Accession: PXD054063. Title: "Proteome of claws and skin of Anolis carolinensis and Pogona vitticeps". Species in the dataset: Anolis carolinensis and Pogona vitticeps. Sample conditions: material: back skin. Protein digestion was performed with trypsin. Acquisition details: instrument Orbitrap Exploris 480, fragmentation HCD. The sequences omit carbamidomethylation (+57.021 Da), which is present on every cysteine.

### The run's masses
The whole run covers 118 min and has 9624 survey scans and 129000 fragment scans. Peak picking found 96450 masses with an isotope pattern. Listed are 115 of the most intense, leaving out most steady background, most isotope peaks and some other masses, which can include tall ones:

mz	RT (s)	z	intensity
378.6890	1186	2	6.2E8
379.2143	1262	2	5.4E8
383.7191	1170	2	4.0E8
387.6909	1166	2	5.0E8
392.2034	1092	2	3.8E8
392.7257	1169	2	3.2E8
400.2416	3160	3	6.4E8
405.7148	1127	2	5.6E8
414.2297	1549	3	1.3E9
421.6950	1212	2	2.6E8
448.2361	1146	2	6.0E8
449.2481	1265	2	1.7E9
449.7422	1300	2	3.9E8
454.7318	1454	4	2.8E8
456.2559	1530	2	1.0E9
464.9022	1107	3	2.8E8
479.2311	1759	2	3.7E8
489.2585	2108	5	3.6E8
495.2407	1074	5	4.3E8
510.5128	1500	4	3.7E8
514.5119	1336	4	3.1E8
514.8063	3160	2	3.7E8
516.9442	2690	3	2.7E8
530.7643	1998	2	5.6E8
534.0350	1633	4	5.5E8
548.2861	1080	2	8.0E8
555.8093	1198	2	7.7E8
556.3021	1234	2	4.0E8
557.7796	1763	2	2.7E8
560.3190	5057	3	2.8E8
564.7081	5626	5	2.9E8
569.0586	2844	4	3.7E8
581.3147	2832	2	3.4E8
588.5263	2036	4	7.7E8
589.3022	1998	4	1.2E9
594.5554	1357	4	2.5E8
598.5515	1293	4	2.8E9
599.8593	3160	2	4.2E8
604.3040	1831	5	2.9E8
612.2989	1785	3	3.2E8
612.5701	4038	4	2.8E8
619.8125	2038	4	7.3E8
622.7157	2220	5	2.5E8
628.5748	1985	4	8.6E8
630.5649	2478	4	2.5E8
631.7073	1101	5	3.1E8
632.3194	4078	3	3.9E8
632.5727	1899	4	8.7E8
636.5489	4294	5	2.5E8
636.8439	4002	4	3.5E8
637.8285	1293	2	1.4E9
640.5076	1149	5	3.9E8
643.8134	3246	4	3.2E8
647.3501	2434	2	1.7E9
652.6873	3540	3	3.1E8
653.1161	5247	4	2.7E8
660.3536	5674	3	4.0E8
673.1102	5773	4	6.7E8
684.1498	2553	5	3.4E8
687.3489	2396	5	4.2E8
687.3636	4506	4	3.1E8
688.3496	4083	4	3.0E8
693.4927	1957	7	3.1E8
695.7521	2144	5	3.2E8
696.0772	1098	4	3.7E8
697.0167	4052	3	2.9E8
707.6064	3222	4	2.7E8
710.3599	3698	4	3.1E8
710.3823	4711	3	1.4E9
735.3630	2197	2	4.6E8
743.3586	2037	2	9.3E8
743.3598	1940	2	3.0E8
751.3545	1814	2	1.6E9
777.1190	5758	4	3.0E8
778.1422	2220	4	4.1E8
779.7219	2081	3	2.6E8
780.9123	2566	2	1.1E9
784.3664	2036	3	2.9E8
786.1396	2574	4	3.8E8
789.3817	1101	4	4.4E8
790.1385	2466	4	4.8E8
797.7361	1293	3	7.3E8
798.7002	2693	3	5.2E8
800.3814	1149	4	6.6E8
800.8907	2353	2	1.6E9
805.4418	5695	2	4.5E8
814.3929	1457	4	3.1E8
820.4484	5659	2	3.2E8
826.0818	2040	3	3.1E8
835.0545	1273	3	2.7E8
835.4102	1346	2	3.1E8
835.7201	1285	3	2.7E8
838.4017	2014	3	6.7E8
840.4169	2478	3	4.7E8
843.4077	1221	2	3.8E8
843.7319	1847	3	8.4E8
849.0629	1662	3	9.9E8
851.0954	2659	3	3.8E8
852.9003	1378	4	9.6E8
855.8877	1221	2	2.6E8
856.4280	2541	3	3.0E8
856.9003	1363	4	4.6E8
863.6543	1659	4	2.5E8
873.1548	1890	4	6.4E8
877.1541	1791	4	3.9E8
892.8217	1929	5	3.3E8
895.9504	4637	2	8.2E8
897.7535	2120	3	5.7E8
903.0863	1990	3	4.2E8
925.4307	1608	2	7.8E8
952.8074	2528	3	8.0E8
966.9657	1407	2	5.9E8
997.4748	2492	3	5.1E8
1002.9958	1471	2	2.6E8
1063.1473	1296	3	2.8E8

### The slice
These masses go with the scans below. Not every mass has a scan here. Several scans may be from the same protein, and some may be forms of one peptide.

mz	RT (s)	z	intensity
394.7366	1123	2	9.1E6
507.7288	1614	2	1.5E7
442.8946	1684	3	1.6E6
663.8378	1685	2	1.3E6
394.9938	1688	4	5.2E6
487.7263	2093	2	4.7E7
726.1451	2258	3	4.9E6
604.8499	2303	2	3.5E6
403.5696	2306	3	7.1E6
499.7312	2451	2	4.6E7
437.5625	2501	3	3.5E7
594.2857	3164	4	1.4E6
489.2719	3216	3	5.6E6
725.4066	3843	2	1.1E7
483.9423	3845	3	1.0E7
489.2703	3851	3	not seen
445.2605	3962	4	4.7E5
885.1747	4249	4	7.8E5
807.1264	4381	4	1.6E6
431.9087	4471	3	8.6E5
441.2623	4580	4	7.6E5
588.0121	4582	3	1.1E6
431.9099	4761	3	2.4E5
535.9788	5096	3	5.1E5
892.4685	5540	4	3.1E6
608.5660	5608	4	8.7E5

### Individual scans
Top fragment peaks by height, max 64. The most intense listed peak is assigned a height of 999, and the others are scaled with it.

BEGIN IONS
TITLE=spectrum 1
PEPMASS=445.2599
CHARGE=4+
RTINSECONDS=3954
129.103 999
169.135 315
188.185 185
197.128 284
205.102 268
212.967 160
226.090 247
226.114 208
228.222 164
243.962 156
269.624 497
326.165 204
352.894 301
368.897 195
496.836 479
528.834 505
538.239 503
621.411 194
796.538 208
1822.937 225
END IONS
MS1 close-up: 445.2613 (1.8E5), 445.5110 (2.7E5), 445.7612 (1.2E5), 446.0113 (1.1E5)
Peptide matches:
1. RHDELAPVM(ox)LLRLAK (90%)
Peaks accounted for: y1-18 at 129.10 | b3^2 at 205.10 | b4^2 at 269.62 | b5^2 at 326.17 | y9^3 at 352.89 | y9-64^2 at 496.84 | y9^2 at 528.83 | b4 at 538.24

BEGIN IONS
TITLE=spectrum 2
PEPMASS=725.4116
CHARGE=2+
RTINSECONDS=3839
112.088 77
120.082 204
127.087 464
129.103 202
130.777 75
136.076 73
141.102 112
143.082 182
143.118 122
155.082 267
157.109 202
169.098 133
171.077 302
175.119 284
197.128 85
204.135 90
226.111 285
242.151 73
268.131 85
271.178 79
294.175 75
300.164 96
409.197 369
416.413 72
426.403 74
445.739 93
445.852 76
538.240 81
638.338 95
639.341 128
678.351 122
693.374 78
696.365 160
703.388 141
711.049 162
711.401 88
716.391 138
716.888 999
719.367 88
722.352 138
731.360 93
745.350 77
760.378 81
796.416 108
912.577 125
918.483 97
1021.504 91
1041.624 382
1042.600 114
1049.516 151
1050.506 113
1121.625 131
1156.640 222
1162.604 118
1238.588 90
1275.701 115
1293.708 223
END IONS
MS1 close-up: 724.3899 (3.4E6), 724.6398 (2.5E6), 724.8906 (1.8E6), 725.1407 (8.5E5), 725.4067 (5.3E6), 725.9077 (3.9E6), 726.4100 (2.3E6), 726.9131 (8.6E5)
Peptide matches:
1. RHDELAPVMLLR (90%)
Peaks accounted for: immonium R-17 at 112.09 | internal AP-28 at 141.10 | y1-18 at 157.11 | internal AP at 169.10 | y1 at 175.12 | internal PV at 197.13 | y2-17 at 271.18 | b3 at 409.20 | b4 at 538.24 | b11^2 at 638.34 | precursor-18^2 at 716.39 | precursor-17^2 at 716.89 | b6 at 722.35 | y8 at 912.58 | b8 at 918.48 | y9 at 1041.62 | b9 at 1049.52 | y10 at 1156.64 | b10 at 1162.60 | b11 at 1275.70 | y11 at 1293.71

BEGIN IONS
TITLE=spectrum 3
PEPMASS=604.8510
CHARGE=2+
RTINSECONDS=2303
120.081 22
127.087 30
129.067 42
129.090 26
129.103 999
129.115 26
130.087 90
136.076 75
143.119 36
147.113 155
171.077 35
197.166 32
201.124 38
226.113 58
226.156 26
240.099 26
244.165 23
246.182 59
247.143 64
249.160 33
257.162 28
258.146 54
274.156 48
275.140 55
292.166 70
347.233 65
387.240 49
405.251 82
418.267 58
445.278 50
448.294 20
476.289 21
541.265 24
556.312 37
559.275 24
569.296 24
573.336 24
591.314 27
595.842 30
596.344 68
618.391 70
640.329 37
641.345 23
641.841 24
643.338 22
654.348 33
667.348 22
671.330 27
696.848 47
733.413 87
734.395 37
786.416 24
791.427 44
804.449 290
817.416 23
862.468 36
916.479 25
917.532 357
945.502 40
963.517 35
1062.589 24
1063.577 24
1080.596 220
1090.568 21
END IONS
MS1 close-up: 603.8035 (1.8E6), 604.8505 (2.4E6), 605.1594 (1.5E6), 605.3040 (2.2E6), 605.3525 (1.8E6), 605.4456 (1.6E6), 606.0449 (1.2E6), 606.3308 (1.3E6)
Peptide matches:
1. KYIADSLATVK (99%)
Peaks accounted for: y1-18 at 129.10 | y1-17 at 130.09 | immonium Y at 136.08 | y1 at 147.11 | internal SL at 201.12 | y2 at 246.18 | b2-18 at 274.16 | b2-17 at 275.14 | b2 at 292.17 | y3 at 347.23 | b3-18 at 387.24 | b3 at 405.25 | y4 at 418.27 | a4 at 448.29 | b4 at 476.29 | b5 at 591.31 | precursor-18^2 at 595.84 | precursor-17^2 at 596.34 | y6 at 618.39 | y7 at 733.41 | b7 at 791.43 | y8 at 804.45 | b8 at 862.47 | y9 at 917.53 | b9-18 at 945.50 | b9 at 963.52 | b10 at 1062.59 | y10-17 at 1063.58 | y10 at 1080.60

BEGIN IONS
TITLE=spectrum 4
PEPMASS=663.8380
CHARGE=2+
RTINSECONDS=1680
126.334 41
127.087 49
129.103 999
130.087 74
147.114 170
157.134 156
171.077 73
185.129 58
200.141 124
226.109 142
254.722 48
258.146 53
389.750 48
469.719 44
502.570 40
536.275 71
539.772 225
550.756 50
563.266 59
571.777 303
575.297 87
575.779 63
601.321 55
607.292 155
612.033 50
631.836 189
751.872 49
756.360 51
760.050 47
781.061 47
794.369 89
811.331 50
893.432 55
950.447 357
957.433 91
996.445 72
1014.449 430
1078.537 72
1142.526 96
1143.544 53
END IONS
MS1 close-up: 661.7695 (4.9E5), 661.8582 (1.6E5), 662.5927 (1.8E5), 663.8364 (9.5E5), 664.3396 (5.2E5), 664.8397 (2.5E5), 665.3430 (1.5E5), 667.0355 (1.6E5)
Peptide matches:
1. LAKGYEEM(ox)LEK (99%)
Peaks accounted for: y1-18 at 129.10 | y1-17 at 130.09 | y1 at 147.11 | a2 at 157.13 | b2 at 185.13 | y2-18 at 258.15 | b8^2 at 469.72 | y4 at 536.28 | y9-64^2 at 539.77 | y9-17^2 at 563.27 | y9^2 at 571.78 | y10-64^2 at 575.30 | y5-64 at 601.32 | y10^2 at 607.29 | precursor-64^2 at 631.84 | y6 at 794.37 | y7-64 at 893.43 | y8-64 at 950.45 | y7 at 957.43 | y8-18 at 996.45 | y8 at 1014.45 | y9 at 1142.53

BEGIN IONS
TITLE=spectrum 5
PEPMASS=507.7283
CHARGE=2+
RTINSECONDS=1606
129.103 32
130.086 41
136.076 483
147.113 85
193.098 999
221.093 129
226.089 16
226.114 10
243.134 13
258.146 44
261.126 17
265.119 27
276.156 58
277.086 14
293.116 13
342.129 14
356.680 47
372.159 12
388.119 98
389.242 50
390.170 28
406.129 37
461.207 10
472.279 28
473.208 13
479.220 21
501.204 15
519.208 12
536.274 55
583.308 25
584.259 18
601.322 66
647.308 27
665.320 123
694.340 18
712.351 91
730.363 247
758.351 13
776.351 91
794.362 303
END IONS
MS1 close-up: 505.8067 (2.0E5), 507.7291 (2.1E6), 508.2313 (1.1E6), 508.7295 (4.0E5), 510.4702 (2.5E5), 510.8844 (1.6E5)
Against scan 4, the neutral mass is about 312.22 Da lighter. Recurring here: that scan's y1, y4 and y6.
Peptide matches:
1. GYEEM(ox)LEK (99%)
Peaks accounted for: y1-18 at 129.10 | y1-17 at 130.09 | immonium Y at 136.08 | y1 at 147.11 | a2 at 193.10 | b2 at 221.09 | internal LE at 243.13 | y2-18 at 258.15 | internal M(ox)L at 261.13 | internal YE-28 at 265.12 | y2 at 276.16 | internal EM(ox) at 277.09 | internal YE at 293.12 | internal EM(ox)L-18 at 372.16 | internal EEM(ox)-18 at 388.12 | y3 at 389.24 | internal EM(ox)L at 390.17 | internal EEM(ox) at 406.13 | y4-64 at 472.28 | y7^2 at 479.22 | y4 at 536.27 | y5-64 at 601.32 | y5-18 at 647.31 | y5 at 665.32 | y6-64 at 730.36 | y6-18 at 776.35 | y6 at 794.36

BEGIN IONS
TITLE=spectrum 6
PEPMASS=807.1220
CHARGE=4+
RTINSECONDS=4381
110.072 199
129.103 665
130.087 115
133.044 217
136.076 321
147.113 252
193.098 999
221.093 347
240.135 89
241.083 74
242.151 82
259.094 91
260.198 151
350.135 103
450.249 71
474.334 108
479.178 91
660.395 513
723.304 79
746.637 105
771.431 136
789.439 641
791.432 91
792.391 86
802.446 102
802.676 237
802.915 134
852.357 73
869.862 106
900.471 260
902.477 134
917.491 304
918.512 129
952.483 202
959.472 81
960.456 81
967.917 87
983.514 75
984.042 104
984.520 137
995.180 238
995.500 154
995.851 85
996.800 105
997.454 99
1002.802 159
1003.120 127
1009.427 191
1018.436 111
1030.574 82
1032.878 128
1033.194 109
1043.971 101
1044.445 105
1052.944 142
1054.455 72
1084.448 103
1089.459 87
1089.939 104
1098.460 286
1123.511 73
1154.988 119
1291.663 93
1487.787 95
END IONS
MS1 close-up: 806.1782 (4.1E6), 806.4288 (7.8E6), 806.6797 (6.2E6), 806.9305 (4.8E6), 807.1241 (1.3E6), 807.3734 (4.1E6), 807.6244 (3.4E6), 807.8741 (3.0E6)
Peptide matches:
1. GYEEMLEKCCATEHPVTCLQEGETLLK (99%)
Peaks accounted for: immonium H at 110.07 | y1-18 at 129.10 | y1-17 at 130.09 | immonium C(cam) at 133.04 | immonium Y at 136.08 | y1 at 147.11 | a2 at 193.10 | b2 at 221.09 | internal EE-18 at 241.08 | internal LQ at 242.15 | internal EE at 259.09 | y2 at 260.20 | b3 at 350.14 | y8-18^2 at 450.25 | y4 at 474.33 | b4 at 479.18 | y6 at 660.40 | b6 at 723.30 | y7-18 at 771.43 | y7 at 789.44 | b7 at 852.36 | b14^2 at 869.86 | y8-17 at 900.47 | y8 at 917.49 | b16^2 at 967.92 | b17-18^2 at 1009.43 | b17^2 at 1018.44 | y9 at 1030.57 | b18-18^2 at 1089.46 | b18-17^2 at 1089.94 | b18^2 at 1098.46 | y19^2 at 1123.51 | b19^2 at 1154.99 | y11 at 1291.66 | y13 at 1487.79

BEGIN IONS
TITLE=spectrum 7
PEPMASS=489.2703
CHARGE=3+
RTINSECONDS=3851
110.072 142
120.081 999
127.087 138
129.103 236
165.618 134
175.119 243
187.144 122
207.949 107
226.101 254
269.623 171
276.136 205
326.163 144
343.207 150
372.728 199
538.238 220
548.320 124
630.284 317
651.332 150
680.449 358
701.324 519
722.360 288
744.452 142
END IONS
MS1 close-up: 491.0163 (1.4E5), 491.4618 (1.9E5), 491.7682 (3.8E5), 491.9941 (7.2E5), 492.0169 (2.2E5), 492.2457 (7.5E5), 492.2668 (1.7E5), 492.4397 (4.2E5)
Compared with scan 2, the neutral mass is about 15.98 Da heavier. Shared peaks include scan 2's b4, b6 and y1.
Peptide matches:
1. RHDELAPVM(ox)LLR (90%)
Peaks accounted for: immonium H at 110.07 | y1 at 175.12 | b4^2 at 269.62 | b5^2 at 326.16 | y6^2 at 372.73 | b4 at 538.24 | y4 at 548.32 | b5 at 651.33 | y6-64 at 680.45 | b6 at 722.36 | y6 at 744.45

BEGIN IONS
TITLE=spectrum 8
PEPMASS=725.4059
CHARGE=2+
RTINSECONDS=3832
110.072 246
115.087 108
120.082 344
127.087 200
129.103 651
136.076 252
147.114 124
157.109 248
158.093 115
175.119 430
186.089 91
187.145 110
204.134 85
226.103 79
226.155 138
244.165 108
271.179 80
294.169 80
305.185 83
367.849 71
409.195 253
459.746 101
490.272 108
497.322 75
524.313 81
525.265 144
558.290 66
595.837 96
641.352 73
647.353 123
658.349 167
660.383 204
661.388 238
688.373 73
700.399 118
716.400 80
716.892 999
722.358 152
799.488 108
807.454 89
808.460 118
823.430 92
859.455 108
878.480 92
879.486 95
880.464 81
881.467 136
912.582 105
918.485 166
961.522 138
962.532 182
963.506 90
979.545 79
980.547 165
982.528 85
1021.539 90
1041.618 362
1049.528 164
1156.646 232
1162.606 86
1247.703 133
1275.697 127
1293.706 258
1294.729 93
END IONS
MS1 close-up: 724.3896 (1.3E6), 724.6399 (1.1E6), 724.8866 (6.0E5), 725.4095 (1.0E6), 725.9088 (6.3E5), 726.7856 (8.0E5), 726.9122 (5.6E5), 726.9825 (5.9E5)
Same precursor as scan 2 and at about the same time. Shared peaks include that scan's b9, b10, b11, y1, y8, y9, y10 and y11.
Peptide matches:
1. RHDELAPVMLLR (99%)
Peaks accounted for: immonium H at 110.07 | y1-18 at 157.11 | y1-17 at 158.09 | y1 at 175.12 | y2-17 at 271.18 | b2 at 294.17 | b3 at 409.20 | b8^2 at 459.75 | b9^2 at 525.27 | y11^2 at 647.35 | precursor-18^2 at 716.40 | precursor-17^2 at 716.89 | b6 at 722.36 | y7 at 799.49 | y8 at 912.58 | b8 at 918.49 | y9 at 1041.62 | b9 at 1049.53 | y10 at 1156.65 | b10 at 1162.61 | a11 at 1247.70 | b11 at 1275.70 | y11 at 1293.71

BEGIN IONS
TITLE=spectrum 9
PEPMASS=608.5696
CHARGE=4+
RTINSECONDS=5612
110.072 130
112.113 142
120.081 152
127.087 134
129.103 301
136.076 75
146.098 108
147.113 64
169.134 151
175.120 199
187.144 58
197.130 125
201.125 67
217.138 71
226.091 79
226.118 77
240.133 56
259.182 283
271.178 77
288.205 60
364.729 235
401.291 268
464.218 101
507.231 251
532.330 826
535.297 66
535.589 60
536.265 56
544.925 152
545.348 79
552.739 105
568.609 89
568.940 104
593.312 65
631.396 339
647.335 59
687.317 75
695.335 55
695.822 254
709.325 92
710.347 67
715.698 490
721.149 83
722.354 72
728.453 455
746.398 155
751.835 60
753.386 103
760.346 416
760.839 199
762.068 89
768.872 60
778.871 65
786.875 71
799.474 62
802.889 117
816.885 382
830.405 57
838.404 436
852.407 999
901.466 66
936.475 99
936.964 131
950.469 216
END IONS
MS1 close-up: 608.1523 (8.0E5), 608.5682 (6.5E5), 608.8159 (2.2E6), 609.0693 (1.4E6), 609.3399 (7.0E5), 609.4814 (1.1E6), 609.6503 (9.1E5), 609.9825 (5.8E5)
Peptide matches:
1. (+26)-FLCEYSRRHDELAPVMLLR (70%)
Peaks accounted for: immonium H at 110.07 | immonium F at 120.08 | immonium Y at 136.08 | a1 at 146.10 | internal PV-28 at 169.13 | y1 at 175.12 | internal PV at 197.13 | a2 at 259.18 | y2-17 at 271.18 | y2 at 288.21 | y6^2 at 364.73 | y3 at 401.29 | b10^3 at 464.22 | b11^3 at 507.23 | y4 at 532.33 | b12^3 at 544.93 | b13^3 at 568.61 | b13^3 iso1 at 568.94 | y5 at 631.40 | b10-17^2 at 687.32 | b10^2 at 695.82 | y17^3 at 715.70 | y6 at 728.45 | b11-17^2 at 751.84 | y18^3 at 753.39 | b11^2 at 760.35 | b12^2 at 816.89 | b13^2 at 852.41 | b15^2 at 950.47

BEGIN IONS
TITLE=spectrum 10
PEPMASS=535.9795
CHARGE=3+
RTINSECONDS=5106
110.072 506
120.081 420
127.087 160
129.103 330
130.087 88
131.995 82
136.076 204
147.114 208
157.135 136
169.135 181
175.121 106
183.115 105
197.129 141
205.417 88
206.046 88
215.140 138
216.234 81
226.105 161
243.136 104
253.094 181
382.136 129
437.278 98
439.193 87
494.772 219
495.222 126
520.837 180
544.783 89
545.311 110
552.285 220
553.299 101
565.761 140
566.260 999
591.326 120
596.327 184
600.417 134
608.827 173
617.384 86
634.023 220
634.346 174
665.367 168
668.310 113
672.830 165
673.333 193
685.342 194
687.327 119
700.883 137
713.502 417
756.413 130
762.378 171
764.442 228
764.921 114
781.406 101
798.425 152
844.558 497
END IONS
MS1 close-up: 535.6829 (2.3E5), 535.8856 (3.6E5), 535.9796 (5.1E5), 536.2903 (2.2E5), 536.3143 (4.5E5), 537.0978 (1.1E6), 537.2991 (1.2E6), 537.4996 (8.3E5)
Peptide matches:
1. HDELAPVMLLRLAK (99%)
Peaks accounted for: immonium H at 110.07 | y1-18 at 129.10 | y1-17 at 130.09 | y1 at 147.11 | b2 at 253.09 | b3 at 382.14 | b4 at 495.22 | y9^2 at 520.84 | b5 at 566.26 | y5 at 600.42 | y6 at 713.50 | b7 at 762.38 | y7 at 844.56

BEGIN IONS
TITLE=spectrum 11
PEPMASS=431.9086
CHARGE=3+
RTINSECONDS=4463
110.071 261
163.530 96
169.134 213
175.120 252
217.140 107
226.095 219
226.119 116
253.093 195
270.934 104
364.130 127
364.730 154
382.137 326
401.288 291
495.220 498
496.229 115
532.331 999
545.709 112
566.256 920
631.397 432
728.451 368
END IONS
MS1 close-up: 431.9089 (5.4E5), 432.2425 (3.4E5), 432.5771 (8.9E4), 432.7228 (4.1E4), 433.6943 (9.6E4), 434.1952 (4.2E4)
Relative to scan 2, this peptide measures about 156.10 Da lighter. Shared peaks include scan 2's y1. Shifted by that mass: scan 2's b3 to 253.09 (b2 here), b4 to 382.14 (b3 here), b6 to 566.26 (b5 here).
Peptide matches:
1. HDELAPVMLLR (99%)
Peaks accounted for: immonium H at 110.07 | y1 at 175.12 | b2 at 253.09 | b3-18 at 364.13 | y6^2 at 364.73 | b3 at 382.14 | y3 at 401.29 | b4 at 495.22 | y4 at 532.33 | b5 at 566.26 | y5 at 631.40 | y6 at 728.45

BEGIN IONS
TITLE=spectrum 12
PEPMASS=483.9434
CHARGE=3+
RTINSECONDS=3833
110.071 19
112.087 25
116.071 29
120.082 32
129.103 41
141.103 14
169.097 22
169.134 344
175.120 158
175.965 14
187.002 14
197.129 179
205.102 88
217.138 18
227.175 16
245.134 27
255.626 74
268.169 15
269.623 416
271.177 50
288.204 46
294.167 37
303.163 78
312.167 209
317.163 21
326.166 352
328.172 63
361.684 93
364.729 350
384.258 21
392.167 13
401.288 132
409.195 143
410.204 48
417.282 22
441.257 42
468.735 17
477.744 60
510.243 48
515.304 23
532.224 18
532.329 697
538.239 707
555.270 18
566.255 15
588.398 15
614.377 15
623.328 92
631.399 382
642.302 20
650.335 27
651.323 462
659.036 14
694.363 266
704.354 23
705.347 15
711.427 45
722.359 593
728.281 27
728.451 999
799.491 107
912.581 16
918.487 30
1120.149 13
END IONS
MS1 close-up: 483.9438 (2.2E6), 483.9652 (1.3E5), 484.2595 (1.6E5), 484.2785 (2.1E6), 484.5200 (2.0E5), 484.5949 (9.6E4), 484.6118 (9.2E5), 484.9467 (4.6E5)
The same neutral mass as scan 2, in a different charge state and at about the same time. The peaks in common include scan 2's b3, b4, b6, b8, y1 and y8.
Peptide matches:
1. RHDELAPVMLLR (99%)
Peaks accounted for: immonium H at 110.07 | immonium R-17 at 112.09 | internal AP-28 at 141.10 | internal AP at 169.10 | internal PV-28 at 169.13 | y1 at 175.12 | internal PV at 197.13 | b3^2 at 205.10 | internal ML-28 at 217.14 | internal LL at 227.18 | internal ML at 245.13 | b4^2 at 269.62 | y2-17 at 271.18 | y2 at 288.20 | b2 at 294.17 | b5-18^2 at 317.16 | b5^2 at 326.17 | internal PVM at 328.17 | b6^2 at 361.68 | y6^2 at 364.73 | y3-17 at 384.26 | b3-17 at 392.17 | y3 at 401.29 | b3 at 409.20 | internal PVML at 441.26 | a4 at 510.24 | y4-17 at 515.30 | y4 at 532.33 | b4 at 538.24 | y5-17 at 614.38 | a5 at 623.33 | y5 at 631.40 | b5 at 651.32 | a6 at 694.36 | b6-18 at 704.35 | y6-17 at 711.43 | b6 at 722.36 | y6 at 728.45 | y7 at 799.49 | y8 at 912.58 | b8 at 918.49

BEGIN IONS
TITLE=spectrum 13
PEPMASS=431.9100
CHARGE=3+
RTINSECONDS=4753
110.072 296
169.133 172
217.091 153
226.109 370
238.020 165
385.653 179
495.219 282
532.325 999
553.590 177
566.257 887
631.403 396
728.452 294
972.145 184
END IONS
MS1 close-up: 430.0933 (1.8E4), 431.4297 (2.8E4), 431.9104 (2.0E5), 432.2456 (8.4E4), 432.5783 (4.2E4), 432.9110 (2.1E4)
The same precursor as scan 11, but 5 min later. Recurring here: that scan's b4, b5, y4, y5 and y6.
Peptide matches:
1. HDELAPVMLLR (90%)
Peaks accounted for: immonium H at 110.07 | b4 at 495.22 | y4 at 532.33 | b5 at 566.26 | y5 at 631.40 | y6 at 728.45

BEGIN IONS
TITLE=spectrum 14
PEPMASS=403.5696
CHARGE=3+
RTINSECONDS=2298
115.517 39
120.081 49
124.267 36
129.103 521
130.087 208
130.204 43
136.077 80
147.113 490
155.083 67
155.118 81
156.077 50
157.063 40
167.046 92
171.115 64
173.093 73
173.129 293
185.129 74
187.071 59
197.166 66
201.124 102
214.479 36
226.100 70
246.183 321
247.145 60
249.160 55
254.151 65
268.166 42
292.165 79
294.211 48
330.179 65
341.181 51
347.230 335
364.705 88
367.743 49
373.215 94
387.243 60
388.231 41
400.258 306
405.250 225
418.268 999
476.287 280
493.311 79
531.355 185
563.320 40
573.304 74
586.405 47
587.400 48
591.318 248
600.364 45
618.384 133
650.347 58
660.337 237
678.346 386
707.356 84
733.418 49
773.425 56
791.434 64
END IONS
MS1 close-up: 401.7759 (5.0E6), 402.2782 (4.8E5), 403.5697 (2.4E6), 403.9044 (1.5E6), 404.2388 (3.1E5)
The same neutral mass as scan 3, in a different charge state and at about the same time. The peaks in common include that scan's b5, b7, y1, y2, y3, y4, y6 and y7.
Peptide matches:
1. KYIADSLATVK (99%)
Peaks accounted for: y1-18 at 129.10 | y1-17 at 130.09 | immonium Y at 136.08 | y1 at 147.11 | internal AT-18 at 155.08 | internal AT at 173.09 | internal IA at 185.13 | internal AD at 187.07 | y4-17^2 at 201.12 | y2 at 246.18 | b2 at 292.17 | y3 at 347.23 | b3-18 at 387.24 | y4-18 at 400.26 | b3 at 405.25 | y4 at 418.27 | b4 at 476.29 | y5 at 531.36 | a5 at 563.32 | b5-18 at 573.30 | b5 at 591.32 | y6-18 at 600.36 | y6 at 618.38 | b6-18 at 660.34 | b6 at 678.35 | y7 at 733.42 | b7-18 at 773.43 | b7 at 791.43

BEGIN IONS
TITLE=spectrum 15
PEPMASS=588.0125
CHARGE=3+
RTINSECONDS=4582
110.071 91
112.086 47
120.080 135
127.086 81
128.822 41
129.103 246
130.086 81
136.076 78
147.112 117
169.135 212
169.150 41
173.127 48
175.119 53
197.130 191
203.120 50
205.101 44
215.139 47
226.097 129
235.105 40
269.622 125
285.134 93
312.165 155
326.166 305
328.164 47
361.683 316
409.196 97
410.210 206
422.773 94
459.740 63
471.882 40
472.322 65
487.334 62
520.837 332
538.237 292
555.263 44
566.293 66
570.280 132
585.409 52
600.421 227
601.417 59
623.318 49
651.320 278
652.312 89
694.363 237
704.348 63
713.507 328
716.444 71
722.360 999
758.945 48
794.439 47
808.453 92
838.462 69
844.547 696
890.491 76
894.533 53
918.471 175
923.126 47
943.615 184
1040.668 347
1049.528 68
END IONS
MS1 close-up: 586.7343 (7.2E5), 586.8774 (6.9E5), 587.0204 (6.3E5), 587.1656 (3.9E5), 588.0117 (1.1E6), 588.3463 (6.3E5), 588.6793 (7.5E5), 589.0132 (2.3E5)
Against scan 1, the neutral mass is about 15.99 Da lighter. Recurring here: that scan's b3^2, b4, b4^2 and b5^2. Shifted by that mass, divided by the ion's charge: that scan's y9^2 to 520.84.
Peptide matches:
1. RHDELAPVMLLRLAK (99%)
Peaks accounted for: immonium H at 110.07 | immonium R-17 at 112.09 | y1-18 at 129.10 | y1-17 at 130.09 | y1 at 147.11 | internal PV-28 at 169.14 | internal PV at 197.13 | b3^2 at 205.10 | b4^2 at 269.62 | b5^2 at 326.17 | b6^2 at 361.68 | b3 at 409.20 | b7^2 at 410.21 | y7^2 at 422.77 | b8^2 at 459.74 | y4 at 487.33 | y9^2 at 520.84 | b4 at 538.24 | y5 at 600.42 | b5 at 651.32 | a6 at 694.36 | b6-18 at 704.35 | y6 at 713.51 | b6 at 722.36 | b14^2 at 808.45 | y7 at 844.55 | a8 at 890.49 | b8 at 918.47 | y8 at 943.62 | y9 at 1040.67 | b9 at 1049.53

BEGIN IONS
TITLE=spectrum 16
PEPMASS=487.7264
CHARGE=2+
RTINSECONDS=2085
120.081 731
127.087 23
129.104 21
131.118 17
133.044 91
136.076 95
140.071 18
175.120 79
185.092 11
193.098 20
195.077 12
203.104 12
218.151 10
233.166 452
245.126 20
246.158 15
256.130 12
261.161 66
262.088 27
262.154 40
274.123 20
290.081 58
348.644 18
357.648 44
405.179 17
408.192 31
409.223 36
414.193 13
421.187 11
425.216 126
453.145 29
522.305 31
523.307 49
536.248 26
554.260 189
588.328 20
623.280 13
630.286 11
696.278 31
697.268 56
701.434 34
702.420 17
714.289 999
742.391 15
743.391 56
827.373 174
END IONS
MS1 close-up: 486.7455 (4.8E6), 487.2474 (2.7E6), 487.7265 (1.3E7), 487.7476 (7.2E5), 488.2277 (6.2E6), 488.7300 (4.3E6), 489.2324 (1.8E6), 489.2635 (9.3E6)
Peptide matches:
1. FLCEYSR (99%)
Peaks accounted for: immonium F at 120.08 | immonium C(cam) at 133.04 | immonium Y at 136.08 | y1 at 175.12 | a2 at 233.17 | y2-17 at 245.13 | b2 at 261.16 | internal CE-28 at 262.09 | y2 at 262.15 | internal LC at 274.12 | internal CE at 290.08 | y5-18^2 at 348.64 | y5^2 at 357.65 | y6-18^2 at 405.18 | y3-17 at 408.19 | y6^2 at 414.19 | b3 at 421.19 | y3 at 425.22 | internal CEY at 453.15 | y4-18 at 536.25 | y4 at 554.26 | y5-18 at 696.28 | y5-17 at 697.27 | y5 at 714.29 | y6 at 827.37

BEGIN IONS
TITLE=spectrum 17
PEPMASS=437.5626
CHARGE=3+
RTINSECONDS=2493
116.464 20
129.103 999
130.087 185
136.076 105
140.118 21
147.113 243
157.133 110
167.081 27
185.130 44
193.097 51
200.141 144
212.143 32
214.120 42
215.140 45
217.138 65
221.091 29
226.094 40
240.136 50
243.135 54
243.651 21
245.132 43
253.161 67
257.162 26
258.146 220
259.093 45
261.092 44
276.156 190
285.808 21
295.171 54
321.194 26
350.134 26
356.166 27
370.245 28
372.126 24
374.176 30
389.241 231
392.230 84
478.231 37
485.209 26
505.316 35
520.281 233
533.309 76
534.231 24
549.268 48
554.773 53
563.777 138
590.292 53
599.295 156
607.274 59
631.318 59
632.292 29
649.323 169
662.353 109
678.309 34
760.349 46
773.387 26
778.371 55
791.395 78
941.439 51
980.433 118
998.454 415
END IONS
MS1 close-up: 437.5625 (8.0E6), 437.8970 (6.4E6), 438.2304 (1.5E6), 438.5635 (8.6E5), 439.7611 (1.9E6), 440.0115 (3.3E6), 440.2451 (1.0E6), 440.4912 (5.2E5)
Against scan 4, the neutral mass is about 16.00 Da lighter. Shared peaks include that scan's b2 and y1. Moved by the same mass, divided by the ion's charge: that scan's y4 to 520.28, y6 to 778.37, y7 to 941.44, y8 to 998.45, y9^2 to 563.78.
Peptide matches:
1. LAKGYEEMLEK (99%)
Peaks accounted for: y1-18 at 129.10 | y1-17 at 130.09 | immonium Y at 136.08 | y1 at 147.11 | a2 at 157.13 | b2 at 185.13 | internal GY-28 at 193.10 | internal AK at 200.14 | internal LE-28 at 215.14 | internal ML-28 at 217.14 | internal GY at 221.09 | internal LE at 243.14 | internal ML at 245.13 | internal AKG at 257.16 | y2-18 at 258.15 | internal EE at 259.09 | internal EM at 261.09 | y2 at 276.16 | internal GYE at 350.13 | internal EML-18 at 356.17 | b4 at 370.25 | internal EML at 374.18 | y3 at 389.24 | internal KGYE at 478.23 | a5 at 505.32 | y4 at 520.28 | b5 at 533.31 | y9-18^2 at 554.77 | y9^2 at 563.78 | y10-18^2 at 590.29 | y10^2 at 599.30 | y5-18 at 631.32 | y5-17 at 632.29 | y5 at 649.32 | b6 at 662.35 | y6-18 at 760.35 | b7-18 at 773.39 | y6 at 778.37 | b7 at 791.40 | y7 at 941.44 | y8-18 at 980.43 | y8 at 998.45

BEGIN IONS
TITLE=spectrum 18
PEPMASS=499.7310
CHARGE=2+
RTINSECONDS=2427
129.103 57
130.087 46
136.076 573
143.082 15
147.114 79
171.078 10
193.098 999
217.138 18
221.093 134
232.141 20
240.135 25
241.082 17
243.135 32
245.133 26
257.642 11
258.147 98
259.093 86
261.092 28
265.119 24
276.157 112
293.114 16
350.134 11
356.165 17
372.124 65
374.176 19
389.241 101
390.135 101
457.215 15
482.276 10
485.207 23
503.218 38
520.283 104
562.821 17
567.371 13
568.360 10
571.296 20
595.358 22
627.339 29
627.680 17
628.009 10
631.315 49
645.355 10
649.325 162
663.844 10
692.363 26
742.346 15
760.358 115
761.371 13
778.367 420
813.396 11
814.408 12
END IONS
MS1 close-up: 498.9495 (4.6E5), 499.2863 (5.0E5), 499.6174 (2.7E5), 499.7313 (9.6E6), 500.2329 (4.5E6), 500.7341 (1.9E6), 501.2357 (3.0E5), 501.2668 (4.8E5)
Against scan 5, the neutral mass is about 15.99 Da lighter. Recurring here: that scan's b2, y1, y2 and y3. Shifted by that mass: that scan's y4 to 520.28, y5 to 649.33, y6 to 778.37.
Peptide matches:
1. GYEEMLEK (99%)
Peaks accounted for: y1-18 at 129.10 | y1-17 at 130.09 | immonium Y at 136.08 | y1 at 147.11 | a2 at 193.10 | internal ML-28 at 217.14 | b2 at 221.09 | internal EE-18 at 241.08 | internal LE at 243.14 | internal ML at 245.13 | y2-18 at 258.15 | internal EE at 259.09 | internal EM at 261.09 | internal YE-28 at 265.12 | y2 at 276.16 | internal YE at 293.11 | b3 at 350.13 | internal EML-18 at 356.17 | internal EEM-18 at 372.12 | internal EML at 374.18 | y3 at 389.24 | internal EEM at 390.14 | internal EEML at 503.22 | y4 at 520.28 | y5-18 at 631.32 | y5 at 649.33 | y6-18 at 760.36 | y6 at 778.37

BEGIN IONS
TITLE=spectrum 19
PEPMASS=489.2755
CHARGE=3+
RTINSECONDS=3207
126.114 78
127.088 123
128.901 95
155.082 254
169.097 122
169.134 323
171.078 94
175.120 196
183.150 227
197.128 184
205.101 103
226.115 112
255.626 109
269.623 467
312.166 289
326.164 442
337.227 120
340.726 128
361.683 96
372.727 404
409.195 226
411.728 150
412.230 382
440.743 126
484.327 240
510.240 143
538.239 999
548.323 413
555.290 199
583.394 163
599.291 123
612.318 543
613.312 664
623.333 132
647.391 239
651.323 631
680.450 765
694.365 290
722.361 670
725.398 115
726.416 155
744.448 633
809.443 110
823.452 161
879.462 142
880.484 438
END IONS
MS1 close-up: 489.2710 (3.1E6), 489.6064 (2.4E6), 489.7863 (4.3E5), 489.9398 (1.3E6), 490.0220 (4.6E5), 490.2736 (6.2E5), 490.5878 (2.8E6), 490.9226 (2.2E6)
The same precursor as scan 7, but 11 min earlier. Shared peaks include that scan's b4^2, b5, b5^2, b6, y1, y4, y6 and y6^2.
Peptide matches:
1. RHDELAPVM(ox)LLR (90%)
Peaks accounted for: internal AP at 169.10 | internal PV-28 at 169.13 | y1 at 175.12 | internal PV at 197.13 | b3^2 at 205.10 | b4^2 at 269.62 | b5^2 at 326.16 | y6-64^2 at 340.73 | b6^2 at 361.68 | y6^2 at 372.73 | b3 at 409.20 | y4-64 at 484.33 | a4 at 510.24 | b4 at 538.24 | y4 at 548.32 | y5-64 at 583.39 | y5 at 647.39 | b5 at 651.32 | y6-64 at 680.45 | a6 at 694.37 | b6 at 722.36 | y6 at 744.45

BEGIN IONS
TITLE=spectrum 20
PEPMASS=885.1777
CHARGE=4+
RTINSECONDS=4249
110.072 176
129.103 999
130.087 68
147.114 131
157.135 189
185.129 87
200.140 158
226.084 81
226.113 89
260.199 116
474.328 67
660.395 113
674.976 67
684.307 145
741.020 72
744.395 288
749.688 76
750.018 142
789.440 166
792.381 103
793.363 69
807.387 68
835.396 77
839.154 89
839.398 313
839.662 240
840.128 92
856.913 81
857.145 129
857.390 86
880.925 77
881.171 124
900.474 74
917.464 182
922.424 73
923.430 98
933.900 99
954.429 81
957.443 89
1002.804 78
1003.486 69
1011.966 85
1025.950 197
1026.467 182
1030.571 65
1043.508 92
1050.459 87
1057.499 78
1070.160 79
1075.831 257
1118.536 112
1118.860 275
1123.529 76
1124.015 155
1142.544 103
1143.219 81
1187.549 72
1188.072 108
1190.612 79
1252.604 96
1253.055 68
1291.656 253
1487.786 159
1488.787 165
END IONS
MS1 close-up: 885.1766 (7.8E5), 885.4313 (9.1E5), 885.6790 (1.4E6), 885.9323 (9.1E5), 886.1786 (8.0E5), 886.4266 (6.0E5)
Compared with scan 6, the neutral mass is about 312.22 Da heavier. Recurring here: that scan's y2, y4, y6, y7, y9, y11, y13 and y19^2. Shifted by that mass, divided by the ion's charge: scan 6's b14^2 to 1025.95 (b17^2 here), b16^2 to 1124.02 (b19^2 here).
Peptide matches:
1. LAKGYEEMLEKCCATEHPVTCLQEGETLLK (99%)
Peaks accounted for: immonium H at 110.07 | y1-18 at 129.10 | y1-17 at 130.09 | y1 at 147.11 | a2 at 157.14 | b2 at 185.13 | internal AK at 200.14 | y2 at 260.20 | y4 at 474.33 | y6 at 660.40 | b17^3 at 684.31 | y13^2 at 744.40 | b19^3 at 749.69 | b19^3 iso1 at 750.02 | y7 at 789.44 | precursor-17^4 at 880.93 | precursor-17^4 iso1 at 881.17 | y8-17 at 900.47 | b8 at 922.42 | b16^2 at 957.44 | b17^2 at 1025.95 | y9 at 1030.57 | y18^2 at 1043.51 | y27^3 at 1075.83 | y28^3 at 1118.54 | y19^2 at 1123.53 | b19^2 at 1124.02 | y20^2 at 1187.55 | y10 at 1190.61 | y11 at 1291.66 | y13 at 1487.79 | y13 iso1 at 1488.79

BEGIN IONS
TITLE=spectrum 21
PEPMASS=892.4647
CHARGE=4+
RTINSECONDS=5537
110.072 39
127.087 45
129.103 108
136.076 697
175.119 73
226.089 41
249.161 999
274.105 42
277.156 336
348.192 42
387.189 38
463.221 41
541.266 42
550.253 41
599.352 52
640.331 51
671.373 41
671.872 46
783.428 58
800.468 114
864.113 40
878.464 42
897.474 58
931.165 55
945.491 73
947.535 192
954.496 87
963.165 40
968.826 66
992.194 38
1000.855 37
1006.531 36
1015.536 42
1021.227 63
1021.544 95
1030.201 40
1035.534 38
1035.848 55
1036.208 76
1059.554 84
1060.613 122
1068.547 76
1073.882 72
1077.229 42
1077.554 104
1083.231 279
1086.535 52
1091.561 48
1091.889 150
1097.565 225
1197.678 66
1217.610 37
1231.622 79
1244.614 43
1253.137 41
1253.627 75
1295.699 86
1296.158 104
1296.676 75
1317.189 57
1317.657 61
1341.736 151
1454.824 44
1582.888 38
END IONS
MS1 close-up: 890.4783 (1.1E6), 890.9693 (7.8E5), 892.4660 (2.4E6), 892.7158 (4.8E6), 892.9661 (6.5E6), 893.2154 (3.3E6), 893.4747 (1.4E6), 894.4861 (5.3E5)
Peptide matches:
1. YIADSLATVKANCDQYK(carb)QIGSHLFGNELIVR (45%)
2. YIADSLATVK(carb)ANCDQYKQIGSHLFGNELIVR (40%)
Peaks accounted for under the best match: immonium H at 110.07 | immonium Y at 136.08 | y1 at 175.12 | a2 at 249.16 | internal ADS at 274.11 | b2 at 277.16 | b3 at 348.19 | internal IADS at 387.19 | b4 at 463.22 | b5 at 550.25 | y10^2 at 599.35 | y12^2 at 671.37 | y12^2 iso1 at 671.87 | y7-17 at 783.43 | y7 at 800.47 | y22^3 at 878.46 | y8 at 947.54 | y25^3 at 968.83 | y26^3 at 1006.53 | y27^3 at 1035.53 | y9 at 1060.61 | y28^3 at 1073.88 | y29^3 at 1097.57 | y10 at 1197.68 | y20^2 at 1217.61 | y21-17^2 at 1244.61 | y21^2 at 1253.14 | y21^2 iso1 at 1253.63 | y22^2 at 1317.19 | y12 at 1341.74 | y13 at 1454.82 | y14 at 1582.89

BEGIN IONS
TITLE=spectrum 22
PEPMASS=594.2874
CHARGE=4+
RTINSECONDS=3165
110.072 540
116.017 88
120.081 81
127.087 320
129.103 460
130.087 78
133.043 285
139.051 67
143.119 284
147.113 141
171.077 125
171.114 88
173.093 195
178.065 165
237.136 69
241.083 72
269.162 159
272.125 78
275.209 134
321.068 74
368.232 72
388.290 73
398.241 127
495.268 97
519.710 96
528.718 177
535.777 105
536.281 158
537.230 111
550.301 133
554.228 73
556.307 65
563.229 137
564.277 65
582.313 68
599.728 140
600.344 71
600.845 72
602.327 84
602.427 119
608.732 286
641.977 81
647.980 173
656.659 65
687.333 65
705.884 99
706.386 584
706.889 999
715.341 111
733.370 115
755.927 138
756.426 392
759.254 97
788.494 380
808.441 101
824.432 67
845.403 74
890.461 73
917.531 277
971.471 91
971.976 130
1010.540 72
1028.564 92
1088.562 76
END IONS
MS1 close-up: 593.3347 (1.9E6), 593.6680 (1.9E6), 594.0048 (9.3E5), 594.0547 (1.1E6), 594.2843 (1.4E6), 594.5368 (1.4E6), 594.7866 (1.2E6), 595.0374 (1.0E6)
Peptide matches:
1. CCATEHPVTCLQEGETLLKK (99%)
Peaks accounted for: immonium H at 110.07 | y1-18 at 129.10 | y1-17 at 130.09 | a1 at 133.04 | y1 at 147.11 | y2 at 275.21 | b2 at 321.07 | y3 at 388.29 | b9-18^2 at 519.71 | b9^2 at 528.72 | b10-18^2 at 599.73 | y5 at 602.43 | b10^2 at 608.73 | b6 at 759.25 | y7 at 788.49 | y14^2 at 808.44 | y8 at 917.53 | y9-17 at 1028.56

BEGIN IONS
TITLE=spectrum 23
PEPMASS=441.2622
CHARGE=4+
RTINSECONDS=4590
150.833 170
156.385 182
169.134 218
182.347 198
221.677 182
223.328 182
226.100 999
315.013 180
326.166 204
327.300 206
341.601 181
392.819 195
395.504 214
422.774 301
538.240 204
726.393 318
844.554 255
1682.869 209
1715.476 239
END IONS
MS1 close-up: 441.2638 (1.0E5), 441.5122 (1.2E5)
The same neutral mass as scan 15, in a different charge state and at about the same time. Recurring here: that scan's b4, b5^2, y7 and y7^2.
Peptide matches:
1. RHDELAPVMLLRLAK (60%)
Peaks accounted for: b5^2 at 326.17 | y7^2 at 422.77 | b4 at 538.24 | y7 at 844.55

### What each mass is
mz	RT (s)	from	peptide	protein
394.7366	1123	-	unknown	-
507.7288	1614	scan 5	GYEEM(ox)LEK	Alpha-fetoprotein-like (A0A6J0V7Y0)
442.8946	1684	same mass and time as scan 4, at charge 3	LAKGYEEM(ox)LEK	Alpha-fetoprotein-like (A0A6J0V7Y0)
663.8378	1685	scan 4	LAKGYEEM(ox)LEK	Alpha-fetoprotein-like (A0A6J0V7Y0)
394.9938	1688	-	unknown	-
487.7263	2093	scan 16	FLCEYSR	Alpha-fetoprotein-like (A0A6J0V7Y0)
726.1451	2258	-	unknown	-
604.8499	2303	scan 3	KYIADSLATVK	Alpha-fetoprotein-like (A0A6J0V7Y0)
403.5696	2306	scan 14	KYIADSLATVK	Alpha-fetoprotein-like (A0A6J0V7Y0)
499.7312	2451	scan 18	GYEEMLEK	Alpha-fetoprotein-like (A0A6J0V7Y0)
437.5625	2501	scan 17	LAKGYEEMLEK	Alpha-fetoprotein-like (A0A6J0V7Y0)
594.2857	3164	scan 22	CCATEHPVTCLQEGETLLKK	Alpha-fetoprotein-like (A0A6J0V7Y0)
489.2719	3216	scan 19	RHDELAPVM(ox)LLR	Alpha-fetoprotein-like (A0A6J0V7Y0)
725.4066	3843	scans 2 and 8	RHDELAPVMLLR	Alpha-fetoprotein-like (A0A6J0V7Y0)
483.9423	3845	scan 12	RHDELAPVMLLR	Alpha-fetoprotein-like (A0A6J0V7Y0)
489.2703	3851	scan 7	RHDELAPVM(ox)LLR	Alpha-fetoprotein-like (A0A6J0V7Y0)
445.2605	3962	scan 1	RHDELAPVM(ox)LLRLAK	Alpha-fetoprotein-like (A0A6J0V7Y0)
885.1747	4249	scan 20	LAKGYEEMLEKCCATEHPVTCLQEGETLLK	Alpha-fetoprotein-like (A0A6J0V7Y0)
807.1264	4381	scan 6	GYEEMLEKCCATEHPVTCLQEGETLLK	Alpha-fetoprotein-like (A0A6J0V7Y0)
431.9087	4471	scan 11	HDELAPVMLLR	Alpha-fetoprotein-like (A0A6J0V7Y0)
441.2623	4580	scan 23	RHDELAPVMLLRLAK (uncertain)	Alpha-fetoprotein-like (A0A6J0V7Y0), if the peptide is right
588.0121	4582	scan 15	RHDELAPVMLLRLAK	Alpha-fetoprotein-like (A0A6J0V7Y0)
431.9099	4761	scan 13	HDELAPVMLLR	Alpha-fetoprotein-like (A0A6J0V7Y0)
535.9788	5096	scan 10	HDELAPVMLLRLAK	Alpha-fetoprotein-like (A0A6J0V7Y0)
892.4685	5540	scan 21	YIADSLATVKANCDQYK(carb)QIGSHLFGNELIVR (site uncertain)	Alpha-fetoprotein-like (A0A6J0V7Y0)
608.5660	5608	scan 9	(+26)-FLCEYSRRHDELAPVMLLR (uncertain)	Alpha-fetoprotein-like (A0A6J0V7Y0), if the peptide is right

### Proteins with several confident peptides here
- Scans 1, 2, 3, 4, 5, 6, 7, 8, 10, 11, 12, 13, 14, 15, 16, 17, 18, 19, 20, 21 and 22: 12 peptides of Alpha-fetoprotein-like (LOC110089918, A0A6J0V7Y0). These scans cover residues 357-437 of its 613 residues. Scans 9 and 23 may belong here too.